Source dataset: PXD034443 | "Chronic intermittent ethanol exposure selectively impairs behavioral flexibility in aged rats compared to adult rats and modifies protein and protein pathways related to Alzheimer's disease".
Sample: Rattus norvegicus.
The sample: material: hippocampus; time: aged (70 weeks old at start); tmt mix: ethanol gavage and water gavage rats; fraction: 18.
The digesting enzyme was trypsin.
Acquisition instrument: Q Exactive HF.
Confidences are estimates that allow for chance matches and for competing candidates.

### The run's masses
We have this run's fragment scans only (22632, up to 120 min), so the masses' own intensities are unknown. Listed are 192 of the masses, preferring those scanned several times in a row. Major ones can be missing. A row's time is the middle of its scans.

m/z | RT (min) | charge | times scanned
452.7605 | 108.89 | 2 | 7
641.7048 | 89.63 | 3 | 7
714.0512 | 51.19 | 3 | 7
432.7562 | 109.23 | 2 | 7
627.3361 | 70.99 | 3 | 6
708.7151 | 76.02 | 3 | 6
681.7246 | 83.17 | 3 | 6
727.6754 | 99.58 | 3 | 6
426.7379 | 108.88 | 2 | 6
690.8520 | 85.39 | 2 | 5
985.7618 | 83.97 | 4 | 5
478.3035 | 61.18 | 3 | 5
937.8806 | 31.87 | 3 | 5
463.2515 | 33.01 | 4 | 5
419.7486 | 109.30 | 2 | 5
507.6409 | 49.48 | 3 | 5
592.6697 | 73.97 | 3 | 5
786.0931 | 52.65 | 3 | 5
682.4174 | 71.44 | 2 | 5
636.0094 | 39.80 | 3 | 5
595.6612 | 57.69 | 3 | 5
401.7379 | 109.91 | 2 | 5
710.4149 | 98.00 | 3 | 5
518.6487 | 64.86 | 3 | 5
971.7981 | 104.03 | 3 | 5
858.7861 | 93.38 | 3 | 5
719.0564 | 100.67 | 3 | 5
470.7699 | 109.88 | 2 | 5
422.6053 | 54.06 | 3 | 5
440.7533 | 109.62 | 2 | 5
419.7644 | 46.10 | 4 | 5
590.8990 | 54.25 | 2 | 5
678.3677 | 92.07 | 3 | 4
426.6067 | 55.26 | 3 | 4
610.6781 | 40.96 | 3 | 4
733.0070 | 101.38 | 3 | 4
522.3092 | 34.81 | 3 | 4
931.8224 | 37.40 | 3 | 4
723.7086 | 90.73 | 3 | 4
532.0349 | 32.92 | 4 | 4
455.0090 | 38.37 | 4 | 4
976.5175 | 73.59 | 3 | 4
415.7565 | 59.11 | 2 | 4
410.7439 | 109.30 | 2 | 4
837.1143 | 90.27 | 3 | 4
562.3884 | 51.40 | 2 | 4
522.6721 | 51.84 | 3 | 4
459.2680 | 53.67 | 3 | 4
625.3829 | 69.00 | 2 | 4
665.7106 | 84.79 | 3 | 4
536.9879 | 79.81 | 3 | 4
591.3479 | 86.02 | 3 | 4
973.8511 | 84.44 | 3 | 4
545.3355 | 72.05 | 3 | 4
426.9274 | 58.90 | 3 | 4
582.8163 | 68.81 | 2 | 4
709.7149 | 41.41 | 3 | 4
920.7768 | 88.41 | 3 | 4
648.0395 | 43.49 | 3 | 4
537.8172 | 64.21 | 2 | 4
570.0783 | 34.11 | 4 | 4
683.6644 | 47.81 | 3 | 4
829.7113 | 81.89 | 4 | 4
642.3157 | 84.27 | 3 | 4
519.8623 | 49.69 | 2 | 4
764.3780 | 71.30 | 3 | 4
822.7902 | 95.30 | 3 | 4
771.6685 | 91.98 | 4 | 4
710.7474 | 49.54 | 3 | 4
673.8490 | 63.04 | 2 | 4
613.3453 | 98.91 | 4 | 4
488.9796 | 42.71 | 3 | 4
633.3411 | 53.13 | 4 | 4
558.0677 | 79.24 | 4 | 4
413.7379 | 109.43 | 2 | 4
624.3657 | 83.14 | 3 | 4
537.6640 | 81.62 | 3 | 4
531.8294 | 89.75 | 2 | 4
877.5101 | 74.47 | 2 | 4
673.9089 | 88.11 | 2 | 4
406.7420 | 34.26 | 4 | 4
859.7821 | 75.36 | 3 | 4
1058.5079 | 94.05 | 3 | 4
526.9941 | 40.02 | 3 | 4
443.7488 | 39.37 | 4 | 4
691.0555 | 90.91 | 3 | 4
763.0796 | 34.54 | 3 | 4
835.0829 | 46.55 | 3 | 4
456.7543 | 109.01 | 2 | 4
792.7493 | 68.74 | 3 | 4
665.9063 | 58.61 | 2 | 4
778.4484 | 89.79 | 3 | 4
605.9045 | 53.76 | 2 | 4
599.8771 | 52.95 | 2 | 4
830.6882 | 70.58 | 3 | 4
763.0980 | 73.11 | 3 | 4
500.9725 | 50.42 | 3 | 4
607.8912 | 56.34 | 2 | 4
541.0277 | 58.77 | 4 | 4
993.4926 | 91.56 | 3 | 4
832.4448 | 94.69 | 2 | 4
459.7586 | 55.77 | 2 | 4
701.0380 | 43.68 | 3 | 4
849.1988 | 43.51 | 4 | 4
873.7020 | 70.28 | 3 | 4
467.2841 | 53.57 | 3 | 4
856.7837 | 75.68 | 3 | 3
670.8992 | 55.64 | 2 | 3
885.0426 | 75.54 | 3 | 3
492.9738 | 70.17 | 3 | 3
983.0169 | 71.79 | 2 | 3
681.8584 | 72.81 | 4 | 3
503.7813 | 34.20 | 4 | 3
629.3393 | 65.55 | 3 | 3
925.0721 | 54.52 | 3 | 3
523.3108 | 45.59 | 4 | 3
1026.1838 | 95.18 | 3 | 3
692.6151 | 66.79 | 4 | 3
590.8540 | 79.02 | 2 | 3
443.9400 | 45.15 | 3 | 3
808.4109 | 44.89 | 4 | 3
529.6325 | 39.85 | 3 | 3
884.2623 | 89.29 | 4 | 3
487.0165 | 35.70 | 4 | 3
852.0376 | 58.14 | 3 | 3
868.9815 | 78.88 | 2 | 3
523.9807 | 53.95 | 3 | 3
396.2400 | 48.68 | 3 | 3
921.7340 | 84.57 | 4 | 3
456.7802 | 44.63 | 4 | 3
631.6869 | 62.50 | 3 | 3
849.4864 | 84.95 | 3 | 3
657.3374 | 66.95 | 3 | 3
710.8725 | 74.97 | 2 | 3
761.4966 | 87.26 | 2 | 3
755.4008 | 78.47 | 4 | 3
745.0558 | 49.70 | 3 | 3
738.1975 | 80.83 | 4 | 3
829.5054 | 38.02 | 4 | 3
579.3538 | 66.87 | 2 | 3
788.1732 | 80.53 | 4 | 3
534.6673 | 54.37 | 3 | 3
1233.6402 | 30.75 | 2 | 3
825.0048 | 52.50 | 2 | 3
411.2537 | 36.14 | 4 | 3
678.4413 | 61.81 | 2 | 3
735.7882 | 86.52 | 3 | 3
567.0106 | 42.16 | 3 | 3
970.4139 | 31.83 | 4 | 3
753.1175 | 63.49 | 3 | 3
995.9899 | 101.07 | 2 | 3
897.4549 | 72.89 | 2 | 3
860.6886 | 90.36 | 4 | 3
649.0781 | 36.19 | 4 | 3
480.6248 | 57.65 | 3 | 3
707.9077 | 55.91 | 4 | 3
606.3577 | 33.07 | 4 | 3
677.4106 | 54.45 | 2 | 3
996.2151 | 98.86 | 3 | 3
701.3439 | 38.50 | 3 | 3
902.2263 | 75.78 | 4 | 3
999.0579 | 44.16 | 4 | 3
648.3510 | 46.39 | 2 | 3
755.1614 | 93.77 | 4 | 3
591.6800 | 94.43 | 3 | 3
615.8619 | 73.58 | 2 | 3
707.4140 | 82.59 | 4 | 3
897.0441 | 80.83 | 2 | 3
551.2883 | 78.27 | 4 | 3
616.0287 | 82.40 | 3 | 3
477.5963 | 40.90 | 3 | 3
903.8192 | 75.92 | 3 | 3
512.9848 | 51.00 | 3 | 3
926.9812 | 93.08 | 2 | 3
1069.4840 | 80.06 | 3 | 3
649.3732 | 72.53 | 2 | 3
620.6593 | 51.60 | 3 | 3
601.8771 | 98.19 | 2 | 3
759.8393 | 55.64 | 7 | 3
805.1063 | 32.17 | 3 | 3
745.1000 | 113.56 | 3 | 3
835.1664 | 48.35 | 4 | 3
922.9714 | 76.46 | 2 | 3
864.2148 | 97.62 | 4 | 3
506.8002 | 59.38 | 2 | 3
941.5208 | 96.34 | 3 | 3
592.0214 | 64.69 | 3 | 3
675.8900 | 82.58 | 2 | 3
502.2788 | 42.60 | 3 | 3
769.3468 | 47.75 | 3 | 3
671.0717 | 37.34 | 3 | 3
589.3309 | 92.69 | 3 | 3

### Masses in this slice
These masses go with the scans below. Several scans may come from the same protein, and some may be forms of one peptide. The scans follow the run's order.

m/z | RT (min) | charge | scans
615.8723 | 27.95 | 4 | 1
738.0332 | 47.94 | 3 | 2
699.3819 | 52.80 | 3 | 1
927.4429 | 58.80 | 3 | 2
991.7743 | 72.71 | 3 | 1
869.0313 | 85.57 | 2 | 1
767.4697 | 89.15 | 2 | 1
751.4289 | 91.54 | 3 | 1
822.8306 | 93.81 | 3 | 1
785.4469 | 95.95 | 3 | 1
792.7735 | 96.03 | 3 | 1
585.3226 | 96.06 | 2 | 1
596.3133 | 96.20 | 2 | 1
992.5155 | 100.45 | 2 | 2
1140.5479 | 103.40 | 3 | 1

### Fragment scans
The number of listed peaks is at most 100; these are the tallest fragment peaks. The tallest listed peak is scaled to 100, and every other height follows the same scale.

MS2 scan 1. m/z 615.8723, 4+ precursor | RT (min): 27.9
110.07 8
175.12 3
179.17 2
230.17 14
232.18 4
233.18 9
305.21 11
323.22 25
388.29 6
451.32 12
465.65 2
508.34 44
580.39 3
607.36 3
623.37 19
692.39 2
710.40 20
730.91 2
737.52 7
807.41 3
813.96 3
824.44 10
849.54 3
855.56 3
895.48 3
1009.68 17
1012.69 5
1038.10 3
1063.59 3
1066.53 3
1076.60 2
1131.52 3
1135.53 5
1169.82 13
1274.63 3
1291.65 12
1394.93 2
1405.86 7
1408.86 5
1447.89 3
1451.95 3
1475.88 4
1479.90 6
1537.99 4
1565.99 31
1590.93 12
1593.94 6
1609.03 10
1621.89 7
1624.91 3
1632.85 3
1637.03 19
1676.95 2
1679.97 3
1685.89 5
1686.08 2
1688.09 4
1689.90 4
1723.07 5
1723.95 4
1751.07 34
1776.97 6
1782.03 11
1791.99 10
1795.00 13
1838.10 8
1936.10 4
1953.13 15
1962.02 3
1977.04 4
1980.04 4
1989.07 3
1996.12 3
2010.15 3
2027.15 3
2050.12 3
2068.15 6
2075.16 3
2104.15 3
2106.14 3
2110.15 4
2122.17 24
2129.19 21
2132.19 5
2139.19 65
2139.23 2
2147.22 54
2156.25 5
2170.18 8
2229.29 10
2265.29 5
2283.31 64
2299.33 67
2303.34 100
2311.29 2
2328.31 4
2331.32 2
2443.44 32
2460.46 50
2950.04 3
Best match: [+304.2071]-K[+304.2071]K[+304.2071]PGAGNANSN[+0.9840]GK[+304.2071] (confidence 99%)
Source protein: Metabotropic glutamate receptor 1 (Grm1, P23385)
Annotated peaks:
ion	m/z
cleaved tag	305.21
y(1)	451.32
b(5)(3+)	465.65
y(2)	508.34
y(3)	623.37
y(4)-H2O	692.39
y(4)	710.40
b(1)	737.52
y(5)-NH3	807.41
y(5)	824.44
y(6)	895.48
b(2)	1169.82
y(11)-NH3	1274.63
y(11)	1291.65
b(5)	1394.93
b(6)	1451.95
a(7)	1537.99
b(7)	1565.99
a(8)	1609.03
b(8)	1637.03
a(9)	1723.07
y(12)	1723.95
b(9)	1751.07
b(10)	1838.10
b(11)-NH3	1936.10
b(11)	1953.13
b(12)	2010.15
prec	2460.46

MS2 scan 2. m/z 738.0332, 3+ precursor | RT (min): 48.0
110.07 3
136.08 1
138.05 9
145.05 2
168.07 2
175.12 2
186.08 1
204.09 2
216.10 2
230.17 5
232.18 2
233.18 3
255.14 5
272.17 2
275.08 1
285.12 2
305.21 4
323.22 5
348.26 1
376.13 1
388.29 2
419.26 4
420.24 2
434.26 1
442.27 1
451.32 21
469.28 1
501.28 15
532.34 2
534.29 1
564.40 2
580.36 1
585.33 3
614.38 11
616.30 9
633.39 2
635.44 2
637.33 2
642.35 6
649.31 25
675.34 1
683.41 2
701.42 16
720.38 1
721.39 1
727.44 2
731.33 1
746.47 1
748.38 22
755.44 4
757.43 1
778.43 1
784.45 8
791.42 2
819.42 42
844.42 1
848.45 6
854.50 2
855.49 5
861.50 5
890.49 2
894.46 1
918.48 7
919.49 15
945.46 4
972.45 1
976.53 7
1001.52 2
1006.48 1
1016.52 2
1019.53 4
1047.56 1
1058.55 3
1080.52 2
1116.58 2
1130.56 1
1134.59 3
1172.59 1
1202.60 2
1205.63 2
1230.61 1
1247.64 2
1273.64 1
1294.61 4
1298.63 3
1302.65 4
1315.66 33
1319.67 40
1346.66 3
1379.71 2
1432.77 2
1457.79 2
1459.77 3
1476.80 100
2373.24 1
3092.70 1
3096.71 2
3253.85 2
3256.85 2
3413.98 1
Best match: [+304.2071]-DNDVAVTNC[+57.0215]AM[+15.9949]SYK[+304.2071] (confidence 99%)
Source protein: Tenascin-R (Tnr, Q05546)
Annotated peaks:
ion	m/z
imm(Y)	136.08
cleaved tag	305.21
TNC[+57.0215] internal	376.13
b(1)	420.24
y(1)	451.32
b(2)	534.29
y(2)	614.38
b(3)	649.31
y(3)-H2O	683.41
y(3)	701.42
a(4)	720.38
b(4)	748.38
y(4)-CH4SO	784.45
a(5)	791.42
b(5)	819.42
y(4)	848.45
y(5)-CH4SO	855.49
a(6)	890.49
b(6)	918.48
y(5)	919.49
b(7)-H2O	1001.52
b(7)	1019.53
y(8)-CH4SO	1230.61
y(8)	1294.61
Further peaks fit a co-eluting peptide: [+304.2071]-NITLDDASAPR, 2+, precursor 738.90. Ions: y(1) 175.12, y(2) 272.17, y(5) 501.28, b(2) 532.34, y(6) 616.30, b(3) 633.39, y(7) 731.33, b(4) 746.47, y(8) 844.42, b(5) 861.50, y(9) 945.46, b(6) 976.53, b(7) 1047.56, y(10) 1058.55, b(8) 1134.59, b(9) 1205.63

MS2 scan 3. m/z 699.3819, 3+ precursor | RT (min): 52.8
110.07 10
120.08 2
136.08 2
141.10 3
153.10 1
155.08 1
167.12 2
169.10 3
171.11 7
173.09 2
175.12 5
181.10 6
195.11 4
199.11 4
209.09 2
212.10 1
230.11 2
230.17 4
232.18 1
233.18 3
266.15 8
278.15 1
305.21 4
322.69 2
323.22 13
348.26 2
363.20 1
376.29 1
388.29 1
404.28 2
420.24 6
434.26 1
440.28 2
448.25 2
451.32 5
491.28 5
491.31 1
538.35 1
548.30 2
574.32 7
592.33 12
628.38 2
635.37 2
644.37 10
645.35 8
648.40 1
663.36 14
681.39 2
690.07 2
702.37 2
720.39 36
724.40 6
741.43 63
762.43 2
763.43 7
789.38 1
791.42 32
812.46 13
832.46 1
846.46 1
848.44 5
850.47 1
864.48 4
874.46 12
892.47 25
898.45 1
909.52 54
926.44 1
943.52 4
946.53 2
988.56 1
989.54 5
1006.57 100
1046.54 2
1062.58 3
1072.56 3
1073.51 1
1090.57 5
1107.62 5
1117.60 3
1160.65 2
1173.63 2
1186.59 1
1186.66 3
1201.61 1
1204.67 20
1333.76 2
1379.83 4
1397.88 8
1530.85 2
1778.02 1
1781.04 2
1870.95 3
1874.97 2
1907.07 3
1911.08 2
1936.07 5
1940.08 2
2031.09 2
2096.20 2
Best match: [+304.2071]-DATAGATPTPPAPPVSSVR (confidence 99%)
Source protein: Junction mediating and regulatory protein, p53 cofactor (Jmy, M0R8J3)
Annotated peaks:
ion	m/z
PA-CO internal	141.10
AT-H2O internal	155.08
PP-CO internal	167.12
PA internal	169.10
TP-CO internal	171.11
AT internal	173.09
y(1)	175.12
TP-H2O internal	181.10
PP internal	195.11
TP internal	199.11
TAG-H2O internal	212.10
TAG internal	230.11
PPA internal	266.15
cleaved tag	305.21
y(6)(2+)	322.69
PPAP internal	363.20
b(1)	420.24
y(4)	448.25
b(2)	491.28
b(3)-H2O	574.32
b(3)	592.33
a(4)	635.37
y(6)	644.37
b(4)-H2O	645.35
b(4)	663.36
b(5)-H2O	702.37
b(5)	720.39
y(7)-NH3	724.40
y(7)	741.43
a(6)	763.43
b(6)	791.42
y(8)	812.46
a(7)	864.48
b(7)-H2O	874.46
b(7)	892.47
y(9)	909.52
y(10)-H2O	988.56
y(10)-NH3	989.54
y(10)	1006.57
a(9)	1062.58
b(9)-H2O	1072.56
b(9)	1090.57
y(11)	1107.62
y(12)-H2O	1186.66
y(12)	1204.67

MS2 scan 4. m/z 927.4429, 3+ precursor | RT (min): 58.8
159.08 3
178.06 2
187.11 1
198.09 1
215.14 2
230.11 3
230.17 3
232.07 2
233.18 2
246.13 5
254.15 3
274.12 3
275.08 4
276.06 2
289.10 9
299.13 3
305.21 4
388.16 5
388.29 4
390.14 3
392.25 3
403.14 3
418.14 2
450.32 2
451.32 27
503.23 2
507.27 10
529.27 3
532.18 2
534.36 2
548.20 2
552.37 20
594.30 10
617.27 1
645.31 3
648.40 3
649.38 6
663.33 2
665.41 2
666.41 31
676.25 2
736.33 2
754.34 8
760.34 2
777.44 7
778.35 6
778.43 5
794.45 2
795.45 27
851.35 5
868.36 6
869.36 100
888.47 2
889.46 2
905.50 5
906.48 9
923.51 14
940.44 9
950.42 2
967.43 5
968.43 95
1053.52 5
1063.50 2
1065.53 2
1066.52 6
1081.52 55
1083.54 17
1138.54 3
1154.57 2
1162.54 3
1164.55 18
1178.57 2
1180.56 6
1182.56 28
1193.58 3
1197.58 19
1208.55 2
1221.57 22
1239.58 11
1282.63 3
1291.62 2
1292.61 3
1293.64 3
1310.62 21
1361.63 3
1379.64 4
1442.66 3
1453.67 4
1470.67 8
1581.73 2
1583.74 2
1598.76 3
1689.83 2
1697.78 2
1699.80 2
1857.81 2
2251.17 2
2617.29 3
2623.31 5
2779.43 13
Best match: [+304.2071]-SDSC[+57.0215]DVLTGAC[+57.0215]LNC[+57.0215]QENTK[+304.2071] (confidence 99%)
Source protein: Multiple epidermal growth factor-like domains protein 9 (Megf9, A6J807)
Annotated peaks:
ion	m/z
TG internal	159.08
LT internal	215.14
TGA internal	230.11
AC[+57.0215] internal	232.07
C[+57.0215]L-CO internal	246.13
C[+57.0215]L internal	274.12
NC[+57.0215] internal	275.08
C[+57.0215]D internal	276.06
C[+57.0215]Q internal	289.10
cleaved tag	305.21
C[+57.0215]LN internal	388.16
TGAC[+57.0215] internal	390.14
b(1)	392.25
NC[+57.0215]Q internal	403.14
C[+57.0215]QE internal	418.14
y(1)	451.32
b(2)	507.27
NC[+57.0215]QE internal	532.18
y(2)-H2O	534.36
C[+57.0215]LNC[+57.0215] internal	548.20
y(2)	552.37
b(3)	594.30
y(3)-H2O	648.40
y(3)-NH3	649.38
y(3)	666.41
b(4)-H2O	736.33
b(4)	754.34
y(4)-H2O	777.44
y(4)-NH3	778.43
y(4)	795.45
b(5)-H2O	851.35
b(5)	869.36
y(5)-H2O	905.50
y(5)-NH3	906.48
y(5)	923.51
a(6)	940.44
b(6)-H2O	950.42
b(6)	968.43
a(7)	1053.52
b(7)-H2O	1063.50
y(6)-H2O	1065.53
y(6)-NH3	1066.52
b(7)	1081.52
y(6)	1083.54
a(8)	1154.57
b(8)-H2O	1164.55
y(7)-NH3	1180.56
b(8)	1182.56
y(7)	1197.58
b(9)-H2O	1221.57
b(9)	1239.58
a(10)	1282.63
b(10)-H2O	1292.61
y(8)-NH3	1293.64
b(10)	1310.62
y(9)-NH3	1453.67
y(11)-NH3	1581.73
b(12)	1583.74
y(11)	1598.76
b(13)	1697.78
y(12)	1699.80
b(14)	1857.81

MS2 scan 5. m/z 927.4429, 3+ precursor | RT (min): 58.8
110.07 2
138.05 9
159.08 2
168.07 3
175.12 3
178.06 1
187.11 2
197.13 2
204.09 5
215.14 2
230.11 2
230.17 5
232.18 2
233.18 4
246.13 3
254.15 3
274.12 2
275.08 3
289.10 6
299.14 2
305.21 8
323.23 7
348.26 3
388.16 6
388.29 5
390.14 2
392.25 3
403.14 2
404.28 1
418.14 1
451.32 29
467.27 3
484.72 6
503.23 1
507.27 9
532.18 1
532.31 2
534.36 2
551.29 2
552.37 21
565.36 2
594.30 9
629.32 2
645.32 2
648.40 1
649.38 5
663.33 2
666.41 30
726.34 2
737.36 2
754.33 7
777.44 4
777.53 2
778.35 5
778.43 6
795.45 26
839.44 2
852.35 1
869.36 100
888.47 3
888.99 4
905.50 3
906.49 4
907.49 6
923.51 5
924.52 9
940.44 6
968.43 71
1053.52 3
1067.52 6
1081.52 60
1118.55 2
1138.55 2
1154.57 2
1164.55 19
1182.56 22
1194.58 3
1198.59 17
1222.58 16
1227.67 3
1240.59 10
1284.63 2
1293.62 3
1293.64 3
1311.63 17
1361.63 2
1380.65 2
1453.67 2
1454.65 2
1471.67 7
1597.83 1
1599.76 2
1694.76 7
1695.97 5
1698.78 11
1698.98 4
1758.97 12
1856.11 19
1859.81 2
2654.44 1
Same precursor as scan 4 and at about the same time. Shared peaks include that scan's b(6), b(7), b(8), y(1), y(2), y(3), y(4) and y(5).
Best match: [+304.2071]-SDSC[+57.0215]DVLTGAC[+57.0215]LNC[+57.0215]QENTK[+304.2071] (confidence 99%)
Source protein: Multiple epidermal growth factor-like domains protein 9 (Megf9, A6J807)
Annotated peaks:
ion	m/z
TG internal	159.08
LT-H2O internal	197.13
LT internal	215.14
TGA internal	230.11
C[+57.0215]L-CO internal	246.13
C[+57.0215]L internal	274.12
NC[+57.0215] internal	275.08
C[+57.0215]Q internal	289.10
cleaved tag	305.21
C[+57.0215]LN internal	388.16
TGAC[+57.0215] internal	390.14
b(1)	392.25
NC[+57.0215]Q internal	403.14
C[+57.0215]QE internal	418.14
y(1)	451.32
b(2)	507.27
NC[+57.0215]QE internal	532.18
y(2)-H2O	534.36
y(2)	552.37
b(3)	594.30
y(3)-H2O	648.40
y(3)-NH3	649.38
y(3)	666.41
a(4)	726.34
b(4)	754.33
y(4)-H2O	777.44
y(4)	795.45
b(5)	869.36
y(5)-H2O	905.50
y(5)-NH3	906.49
y(5)	923.51
a(6)	940.44
b(6)	968.43
a(7)	1053.52
b(7)	1081.52
a(8)	1154.57
b(8)-H2O	1164.55
b(8)	1182.56
y(8)-NH3	1293.64
y(9)-NH3	1453.67

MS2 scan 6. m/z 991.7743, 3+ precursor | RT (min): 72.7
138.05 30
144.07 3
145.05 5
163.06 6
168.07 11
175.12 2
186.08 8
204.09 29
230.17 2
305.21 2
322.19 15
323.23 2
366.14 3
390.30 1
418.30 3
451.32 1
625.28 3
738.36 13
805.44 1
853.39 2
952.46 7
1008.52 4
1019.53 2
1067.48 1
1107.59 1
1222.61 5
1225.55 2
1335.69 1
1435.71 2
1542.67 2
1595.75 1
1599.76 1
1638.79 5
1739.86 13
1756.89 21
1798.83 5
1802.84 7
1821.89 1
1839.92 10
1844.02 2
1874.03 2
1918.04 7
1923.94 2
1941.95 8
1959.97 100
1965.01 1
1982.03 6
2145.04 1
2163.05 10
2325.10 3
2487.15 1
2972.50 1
Best match: [+304.2071]-LN[+1216.4229]GTDVDIGMDFR (confidence 90%)
Source protein: Contactin-4 (Cntn4, Q62845)
Annotated peaks:
ion	m/z
HexNAc fragment	138.05
HexNAc fragment	144.07
HexNAc-2H2O	168.07
y(1)	175.12
HexNAc-H2O	186.08
HexNAc	204.09
cleaved tag	305.21
y(2)	322.19
HexHexNAc	366.14
a(1)	390.30
b(1)	418.30
y(5)	625.28
y(6)	738.36
b(5)	805.44
y(7)	853.39
y(8)	952.46
b(7)	1019.53
y(9)	1067.48
y(11)	1225.55
b(11)	1435.71
Y0	1756.89
Y1	1959.97
Y2	2163.05
Y3	2325.10
Y4	2487.15

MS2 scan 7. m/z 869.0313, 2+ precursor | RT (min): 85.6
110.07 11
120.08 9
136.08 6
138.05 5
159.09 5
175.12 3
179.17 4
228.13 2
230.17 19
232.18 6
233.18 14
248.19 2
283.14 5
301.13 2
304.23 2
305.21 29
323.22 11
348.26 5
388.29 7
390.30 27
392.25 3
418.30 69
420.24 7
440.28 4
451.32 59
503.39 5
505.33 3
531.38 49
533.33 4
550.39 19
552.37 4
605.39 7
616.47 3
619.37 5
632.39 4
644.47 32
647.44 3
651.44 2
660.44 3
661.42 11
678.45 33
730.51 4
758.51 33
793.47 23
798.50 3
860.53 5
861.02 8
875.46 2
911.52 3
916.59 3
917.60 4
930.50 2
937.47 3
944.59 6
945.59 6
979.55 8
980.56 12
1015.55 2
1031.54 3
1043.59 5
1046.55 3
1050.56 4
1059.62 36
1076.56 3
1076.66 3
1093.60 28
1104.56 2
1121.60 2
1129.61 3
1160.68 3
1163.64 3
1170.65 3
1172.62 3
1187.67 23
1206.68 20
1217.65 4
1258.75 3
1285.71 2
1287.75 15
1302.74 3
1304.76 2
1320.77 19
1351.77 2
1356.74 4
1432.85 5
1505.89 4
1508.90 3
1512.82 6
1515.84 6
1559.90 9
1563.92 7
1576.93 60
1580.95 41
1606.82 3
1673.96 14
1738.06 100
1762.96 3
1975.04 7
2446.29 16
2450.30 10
Best match: [+304.2071]-IILNWDQVK[+304.2071] (confidence 99%)
Source protein: Contactin-4 (Cntn4, Q62845)
Annotated peaks:
ion	m/z
imm(W)	159.09
LN internal	228.13
NW internal	301.13
cleaved tag	305.21
a(1)	390.30
b(1)	418.30
y(1)	451.32
a(2)	503.39
b(2)	531.38
y(2)	550.39
a(3)	616.47
b(3)	644.47
y(3)-H2O	660.44
y(3)-NH3	661.42
y(3)	678.45
a(4)	730.51
b(4)	758.51
y(4)	793.47
prec-NH3(2+)	860.53
prec-NH3(2+) M+1	861.02
a(5)	916.59
b(5)	944.59
b(5) M+1	945.59
y(5)	979.55
b(6)	1059.62
y(6)	1093.60
b(7)-NH3	1170.65
b(7)	1187.67
y(7)	1206.68
y(8)-NH3	1302.74

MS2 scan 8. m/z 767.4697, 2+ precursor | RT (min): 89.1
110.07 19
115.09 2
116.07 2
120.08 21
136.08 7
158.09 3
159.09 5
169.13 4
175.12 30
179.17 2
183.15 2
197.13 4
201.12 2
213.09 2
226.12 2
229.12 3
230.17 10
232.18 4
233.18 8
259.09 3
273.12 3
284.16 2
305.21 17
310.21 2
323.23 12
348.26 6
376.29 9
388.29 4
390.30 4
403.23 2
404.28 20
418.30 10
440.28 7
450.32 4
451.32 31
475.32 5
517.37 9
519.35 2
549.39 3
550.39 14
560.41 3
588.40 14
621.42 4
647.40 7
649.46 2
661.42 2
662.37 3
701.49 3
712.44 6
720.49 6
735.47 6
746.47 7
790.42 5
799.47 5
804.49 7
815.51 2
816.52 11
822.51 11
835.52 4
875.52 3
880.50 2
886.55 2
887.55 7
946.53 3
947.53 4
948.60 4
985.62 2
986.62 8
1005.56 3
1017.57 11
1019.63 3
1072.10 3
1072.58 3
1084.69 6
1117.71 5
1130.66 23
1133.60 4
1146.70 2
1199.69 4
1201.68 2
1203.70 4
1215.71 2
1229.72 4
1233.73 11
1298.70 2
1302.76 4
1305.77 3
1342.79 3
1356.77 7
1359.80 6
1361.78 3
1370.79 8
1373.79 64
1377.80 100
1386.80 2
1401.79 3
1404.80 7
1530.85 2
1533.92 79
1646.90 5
Best match: [+304.2071]-VLAFSPVIIDR (confidence 99%)
Source protein: Caspase recruitment domain-containing protein 19 (Card19, A0A0G2K7J6)
Annotated peaks:
ion	m/z
imm(F)	120.08
y(1)-NH3	158.09
y(1)	175.12
y(2)-NH3	273.12
SPV internal	284.16
cleaved tag	305.21
PVI internal	310.21
a(1)	376.29
y(3)	403.23
b(1)	404.28
b(2)	517.37
a(3)	560.41
b(3)	588.40
y(6)	712.44
b(4)	735.47
y(7)	799.47
b(5)-H2O	804.49
b(5)	822.51
y(8)	946.53
y(9)	1017.57
y(10)	1130.66
prec	1533.92

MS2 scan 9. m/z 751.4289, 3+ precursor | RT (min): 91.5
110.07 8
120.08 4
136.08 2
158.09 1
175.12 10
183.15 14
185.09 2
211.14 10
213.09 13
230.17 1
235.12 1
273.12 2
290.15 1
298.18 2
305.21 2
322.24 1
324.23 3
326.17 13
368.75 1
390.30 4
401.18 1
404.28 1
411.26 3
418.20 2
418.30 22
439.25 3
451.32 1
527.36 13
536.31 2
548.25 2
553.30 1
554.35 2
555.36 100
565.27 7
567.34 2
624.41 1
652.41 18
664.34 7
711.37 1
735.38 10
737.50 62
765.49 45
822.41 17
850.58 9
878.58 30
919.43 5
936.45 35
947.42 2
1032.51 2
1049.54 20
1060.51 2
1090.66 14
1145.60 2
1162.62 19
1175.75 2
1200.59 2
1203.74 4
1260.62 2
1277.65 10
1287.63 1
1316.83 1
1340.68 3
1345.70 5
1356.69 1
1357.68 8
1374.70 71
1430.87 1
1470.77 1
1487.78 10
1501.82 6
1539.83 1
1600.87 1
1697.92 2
Best match: [+304.2071]-LHPLLPDLLNSAVFQDR (confidence 99%)
Source protein: UMP-CMP kinase 2, mitochondrial (Cmpk2, D3ZC63)
Annotated peaks:
ion	m/z
imm(H)	110.07
imm(F)	120.08
y(1)-NH3	158.09
y(1)	175.12
PL-CO internal	183.15
PD-CO internal	185.09
PL internal	211.14
PD internal	213.09
HP internal	235.12
y(2)-NH3	273.12
y(2)	290.15
cleaved tag	305.21
PLL internal	324.23
LPD internal	326.17
a(1)	390.30
y(3)-NH3	401.18
y(3)	418.20
b(1)	418.30
LLPD internal	439.25
a(2)	527.36
PLLPD internal	536.31
y(4)-NH3	548.25
PDLLN internal	553.30
b(2)	555.36
y(4)	565.27
a(3)	624.41
b(3)	652.41
y(5)	664.34
y(6)	735.38
a(4)	737.50
b(4)	765.49
y(7)	822.41
a(5)	850.58
b(5)	878.58
y(8)-NH3	919.43
y(8)	936.45
y(9)-NH3	1032.51
y(9)	1049.54
b(7)	1090.66
y(10)-NH3	1145.60
y(10)	1162.62
a(8)	1175.75
b(8)	1203.74
y(11)-NH3	1260.62
y(11)	1277.65
b(9)	1316.83
y(12)-H2O	1356.69
y(12)-NH3	1357.68
y(12)	1374.70
b(10)	1430.87
y(13)-NH3	1470.77
y(13)	1487.78
y(14)	1600.87
y(15)	1697.92

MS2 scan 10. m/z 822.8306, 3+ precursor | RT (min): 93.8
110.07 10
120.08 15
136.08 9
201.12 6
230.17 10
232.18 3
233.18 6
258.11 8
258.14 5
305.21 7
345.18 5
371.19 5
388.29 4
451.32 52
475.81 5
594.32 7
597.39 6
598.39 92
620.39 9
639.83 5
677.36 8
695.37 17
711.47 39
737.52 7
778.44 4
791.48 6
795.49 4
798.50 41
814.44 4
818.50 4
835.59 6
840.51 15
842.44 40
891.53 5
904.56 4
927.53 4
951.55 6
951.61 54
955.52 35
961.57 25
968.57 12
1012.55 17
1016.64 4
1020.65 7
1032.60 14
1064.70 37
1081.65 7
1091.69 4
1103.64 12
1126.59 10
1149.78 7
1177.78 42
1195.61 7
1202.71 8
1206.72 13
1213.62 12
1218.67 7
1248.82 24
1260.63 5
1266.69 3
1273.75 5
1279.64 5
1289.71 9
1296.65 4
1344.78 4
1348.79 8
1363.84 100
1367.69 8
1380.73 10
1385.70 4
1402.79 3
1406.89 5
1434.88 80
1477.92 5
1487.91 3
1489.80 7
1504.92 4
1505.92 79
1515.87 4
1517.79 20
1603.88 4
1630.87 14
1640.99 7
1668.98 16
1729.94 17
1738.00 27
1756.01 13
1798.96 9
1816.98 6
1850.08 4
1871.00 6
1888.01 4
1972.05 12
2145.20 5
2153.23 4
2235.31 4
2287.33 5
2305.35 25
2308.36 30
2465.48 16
Best match: [+304.2071]-K[+304.2071]VDIIADAAYSIFK[+304.2071] (confidence 99%)
Source protein: Hydroxysteroid dehydrogenase-like protein 2 (Hsdl2, Q4V8F9)
Annotated peaks:
ion	m/z
imm(F)	120.08
imm(Y)	136.08
SI internal	201.12
ADA internal	258.11
cleaved tag	305.21
IADA internal	371.19
y(1)	451.32
y(2)	598.39
y(3)	711.47
b(1)	737.52
y(4)	798.50
b(3)	951.61
y(5)	961.57
y(6)	1032.60
b(4)	1064.70
y(7)	1103.64
a(5)	1149.78
b(5)	1177.78
y(8)	1218.67
b(6)	1248.82
y(9)	1289.71
b(7)	1363.84
y(10)	1402.79
a(8)	1406.89
b(8)	1434.88
a(9)	1477.92
b(9)-H2O	1487.91
b(9)	1505.92
y(11)	1515.87
a(10)	1640.99
b(10)	1668.98
b(11)-H2O	1738.00
b(11)	1756.01

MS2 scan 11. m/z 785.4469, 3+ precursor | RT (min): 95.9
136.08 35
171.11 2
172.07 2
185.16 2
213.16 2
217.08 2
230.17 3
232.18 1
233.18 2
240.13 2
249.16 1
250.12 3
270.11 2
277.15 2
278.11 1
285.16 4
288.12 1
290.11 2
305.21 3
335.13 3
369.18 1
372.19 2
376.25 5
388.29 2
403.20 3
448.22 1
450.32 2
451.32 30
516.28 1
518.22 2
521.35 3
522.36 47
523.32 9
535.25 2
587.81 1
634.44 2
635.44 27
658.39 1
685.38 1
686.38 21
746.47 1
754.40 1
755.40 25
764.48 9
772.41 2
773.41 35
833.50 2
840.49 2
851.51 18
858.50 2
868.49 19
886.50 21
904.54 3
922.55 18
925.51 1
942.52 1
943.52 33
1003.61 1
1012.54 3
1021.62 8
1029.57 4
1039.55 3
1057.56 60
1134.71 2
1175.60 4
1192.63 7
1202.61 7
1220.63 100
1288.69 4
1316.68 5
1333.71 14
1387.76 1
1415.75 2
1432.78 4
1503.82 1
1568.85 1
Best match: [+304.2071]-AFYSLGNYLVASEIAK[+304.2071] (confidence 99%)
Source protein: UMP-CMP kinase 2, mitochondrial (Cmpk2, D3ZC63)
Annotated peaks:
ion	m/z
imm(Y)	136.08
LG internal	171.11
GN internal	172.07
LV-CO internal	185.16
LV internal	213.16
SE internal	217.08
YL-CO internal	249.16
NY-CO internal	250.12
ASE-H2O internal	270.11
YL internal	277.15
NY internal	278.11
LGN internal	285.16
ASE internal	288.12
cleaved tag	305.21
GNY internal	335.13
SLGN internal	372.19
b(1)	376.25
LGNY internal	448.22
y(1)	451.32
y(2)	522.36
b(2)	523.32
y(3)	635.44
a(3)	658.39
b(3)	686.38
y(4)-H2O	746.47
b(4)-H2O	755.40
y(4)	764.48
b(4)	773.41
y(5)-H2O	833.50
y(5)	851.51
a(5)	858.50
b(5)-H2O	868.49
b(5)	886.50
y(6)-H2O	904.54
y(6)	922.55
b(6)-H2O	925.51
b(6)	943.52
y(7)-H2O	1003.61
y(7)	1021.62
a(7)	1029.57
b(7)-H2O	1039.55
b(7)	1057.56
y(8)	1134.71
a(8)	1192.63
b(8)-H2O	1202.61
b(8)	1220.63
b(9)-NH3	1316.68
b(9)	1333.71
b(10)-NH3	1415.75
b(10)	1432.78
b(11)	1503.82

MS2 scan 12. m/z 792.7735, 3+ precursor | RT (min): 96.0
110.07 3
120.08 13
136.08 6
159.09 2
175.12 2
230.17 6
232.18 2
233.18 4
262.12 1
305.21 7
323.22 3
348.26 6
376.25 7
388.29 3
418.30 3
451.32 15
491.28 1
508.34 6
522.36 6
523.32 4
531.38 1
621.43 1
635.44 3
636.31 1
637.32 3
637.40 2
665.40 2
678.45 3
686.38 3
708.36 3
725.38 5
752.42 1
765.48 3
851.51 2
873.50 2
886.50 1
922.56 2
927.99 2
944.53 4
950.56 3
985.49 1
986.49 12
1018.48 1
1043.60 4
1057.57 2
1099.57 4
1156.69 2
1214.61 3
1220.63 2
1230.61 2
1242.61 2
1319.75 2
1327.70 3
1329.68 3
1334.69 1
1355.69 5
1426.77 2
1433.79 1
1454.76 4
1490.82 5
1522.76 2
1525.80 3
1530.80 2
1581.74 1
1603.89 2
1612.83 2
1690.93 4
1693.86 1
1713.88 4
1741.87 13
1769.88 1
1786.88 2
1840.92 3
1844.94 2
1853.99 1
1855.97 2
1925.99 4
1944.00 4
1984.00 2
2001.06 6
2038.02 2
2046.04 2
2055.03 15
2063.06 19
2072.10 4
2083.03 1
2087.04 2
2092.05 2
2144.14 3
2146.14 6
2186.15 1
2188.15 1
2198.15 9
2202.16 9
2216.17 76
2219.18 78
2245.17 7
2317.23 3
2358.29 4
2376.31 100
Best match: none found

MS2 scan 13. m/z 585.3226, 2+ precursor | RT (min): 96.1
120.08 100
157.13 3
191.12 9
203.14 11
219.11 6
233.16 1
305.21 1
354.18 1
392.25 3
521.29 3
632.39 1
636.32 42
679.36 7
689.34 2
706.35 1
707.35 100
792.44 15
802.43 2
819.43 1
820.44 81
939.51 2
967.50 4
Best match: [+304.2071]-SEDALFAL (confidence 99%)
Source protein: Target of myb1 like 2 membrane trafficking protein (Tom1l2, A0A8I5ZP70)
Annotated peaks:
ion	m/z
imm(F)	120.08
FA-CO internal	191.12
y(2)	203.14
FA internal	219.11
cleaved tag	305.21
b(1)	392.25
b(2)	521.29
b(3)	636.32
a(4)	679.36
b(4)-H2O	689.34
b(4)	707.35
a(5)	792.44
b(5)-H2O	802.43
b(5)	820.44
a(6)	939.51
b(6)	967.50

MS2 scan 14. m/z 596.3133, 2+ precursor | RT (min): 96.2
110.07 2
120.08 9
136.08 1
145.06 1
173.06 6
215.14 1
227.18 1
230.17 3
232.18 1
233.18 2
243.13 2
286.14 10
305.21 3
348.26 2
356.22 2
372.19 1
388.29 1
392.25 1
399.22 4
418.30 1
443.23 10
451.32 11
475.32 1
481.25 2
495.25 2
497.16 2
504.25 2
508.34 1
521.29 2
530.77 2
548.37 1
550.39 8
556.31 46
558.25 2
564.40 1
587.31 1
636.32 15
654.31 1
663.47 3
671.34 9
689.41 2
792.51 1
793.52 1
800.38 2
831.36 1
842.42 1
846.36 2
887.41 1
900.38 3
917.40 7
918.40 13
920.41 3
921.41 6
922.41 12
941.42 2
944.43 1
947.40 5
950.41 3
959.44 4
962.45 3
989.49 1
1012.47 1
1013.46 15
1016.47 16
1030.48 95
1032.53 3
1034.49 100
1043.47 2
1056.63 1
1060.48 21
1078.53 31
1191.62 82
Best match: none found

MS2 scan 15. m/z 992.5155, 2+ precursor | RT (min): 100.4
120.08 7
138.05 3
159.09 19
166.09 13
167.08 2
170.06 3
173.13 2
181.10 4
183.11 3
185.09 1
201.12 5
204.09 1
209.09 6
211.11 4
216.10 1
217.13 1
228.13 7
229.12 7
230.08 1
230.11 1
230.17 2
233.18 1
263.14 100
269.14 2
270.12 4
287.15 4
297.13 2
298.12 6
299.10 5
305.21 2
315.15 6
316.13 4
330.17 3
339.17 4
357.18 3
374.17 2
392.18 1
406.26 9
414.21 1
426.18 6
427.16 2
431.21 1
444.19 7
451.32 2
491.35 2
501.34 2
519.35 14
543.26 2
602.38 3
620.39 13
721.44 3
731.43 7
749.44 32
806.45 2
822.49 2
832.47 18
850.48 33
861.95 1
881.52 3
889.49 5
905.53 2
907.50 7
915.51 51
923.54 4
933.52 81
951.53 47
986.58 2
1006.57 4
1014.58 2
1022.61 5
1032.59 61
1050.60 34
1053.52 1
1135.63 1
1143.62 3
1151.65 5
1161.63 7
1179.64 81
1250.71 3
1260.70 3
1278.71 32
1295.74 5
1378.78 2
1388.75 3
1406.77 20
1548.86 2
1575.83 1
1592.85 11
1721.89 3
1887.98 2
Best match: [+304.2071]-TITETTVEVQWEPF (confidence 99%)
Source protein: Tenascin-R (Tnr, Q05546)
Annotated peaks:
ion	m/z
imm(F)	120.08
imm(W)	159.09
y(1)	166.09
TV-CO internal	173.13
TV-H2O internal	183.11
TV internal	201.12
VE-H2O internal	211.11
VQ internal	228.13
VE internal	229.12
y(2)	263.14
QW-CO internal	287.15
WE-H2O internal	298.12
cleaved tag	305.21
QW internal	315.15
WE internal	316.13
TVE internal	330.17
EVQ-H2O internal	339.17
EVQ internal	357.18
y(3)-H2O	374.17
y(3)	392.18
b(1)	406.26
VQW internal	414.21
QWE-H2O internal	426.18
ETTV internal	431.21
QWE internal	444.19
a(2)	491.35
b(2)-H2O	501.34
b(2)	519.35
EVQW internal	543.26
b(3)-H2O	602.38
b(3)	620.39
a(4)	721.44
b(4)-H2O	731.43
b(4)	749.44
a(5)	822.49
b(5)-H2O	832.47
b(5)	850.48
a(6)	923.54
b(6)-H2O	933.52
b(6)	951.53
a(7)	1022.61
b(7)-H2O	1032.59
b(7)	1050.60
a(8)	1151.65
b(8)-H2O	1161.63
b(8)	1179.64
a(9)	1250.71
b(9)-H2O	1260.70
b(9)	1278.71
a(10)	1378.78
b(10)-H2O	1388.75
b(10)	1406.77
b(11)-NH3	1575.83
b(11)	1592.85
b(12)	1721.89

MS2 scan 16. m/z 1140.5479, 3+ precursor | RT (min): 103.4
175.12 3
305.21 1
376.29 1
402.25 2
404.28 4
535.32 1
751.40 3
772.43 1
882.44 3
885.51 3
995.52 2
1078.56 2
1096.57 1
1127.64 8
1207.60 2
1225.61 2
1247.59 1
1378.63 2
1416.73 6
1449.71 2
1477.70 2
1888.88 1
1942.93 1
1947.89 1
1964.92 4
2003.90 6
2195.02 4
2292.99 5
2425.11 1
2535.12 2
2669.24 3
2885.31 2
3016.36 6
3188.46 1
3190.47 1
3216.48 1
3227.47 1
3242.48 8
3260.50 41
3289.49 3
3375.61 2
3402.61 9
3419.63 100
Best match: unknown

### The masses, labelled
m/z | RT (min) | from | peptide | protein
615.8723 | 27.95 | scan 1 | [+304.2071]-K[+304.2071]K[+304.2071]PGAGNANSN[+0.9840]GK[+304.2071] | Grm1
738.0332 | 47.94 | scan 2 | [+304.2071]-DNDVAVTNC[+57.0215]AM[+15.9949]SYK[+304.2071] | Tnr
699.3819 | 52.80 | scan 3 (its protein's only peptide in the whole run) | [+304.2071]-DATAGATPTPPAPPVSSVR | Jmy (rests on one peptide)
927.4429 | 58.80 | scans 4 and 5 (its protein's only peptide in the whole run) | [+304.2071]-SDSC[+57.0215]DVLTGAC[+57.0215]LNC[+57.0215]QENTK[+304.2071] | Megf9 (rests on one peptide)
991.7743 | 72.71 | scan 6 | [+304.2071]-LN[+1216.4229]GTDVDIGMDFR | Cntn4
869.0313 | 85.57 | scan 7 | [+304.2071]-IILNWDQVK[+304.2071] | Cntn4
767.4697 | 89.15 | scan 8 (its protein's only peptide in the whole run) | [+304.2071]-VLAFSPVIIDR | Card19 (rests on one peptide)
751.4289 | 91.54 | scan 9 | [+304.2071]-LHPLLPDLLNSAVFQDR | Cmpk2
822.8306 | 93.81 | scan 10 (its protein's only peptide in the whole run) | [+304.2071]-K[+304.2071]VDIIADAAYSIFK[+304.2071] | Hsdl2 (rests on one peptide)
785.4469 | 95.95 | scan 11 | [+304.2071]-AFYSLGNYLVASEIAK[+304.2071] | Cmpk2
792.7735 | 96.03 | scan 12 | unassigned | -
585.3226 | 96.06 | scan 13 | [+304.2071]-SEDALFAL | Tom1l2
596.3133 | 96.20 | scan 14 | unassigned | -
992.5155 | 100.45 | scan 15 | [+304.2071]-TITETTVEVQWEPF | Tnr
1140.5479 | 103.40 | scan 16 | unassigned | -

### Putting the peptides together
- Scans 2 and 15: 2 peptides of Tenascin-R (Tnr, Q05546). These scans cover residues 424-437 and 1280-1293 of its 1356 residues.
- Scans 6 and 7: 2 peptides of Contactin-4 (Cntn4, Q62845). These scans cover residues 64-76 and 917-925 of its 1026 residues.
- Scans 9 and 11: 2 peptides of UMP-CMP kinase 2, mitochondrial (Cmpk2, D3ZC63). These scans cover residues 200-216 and 305-320 of its 447 residues.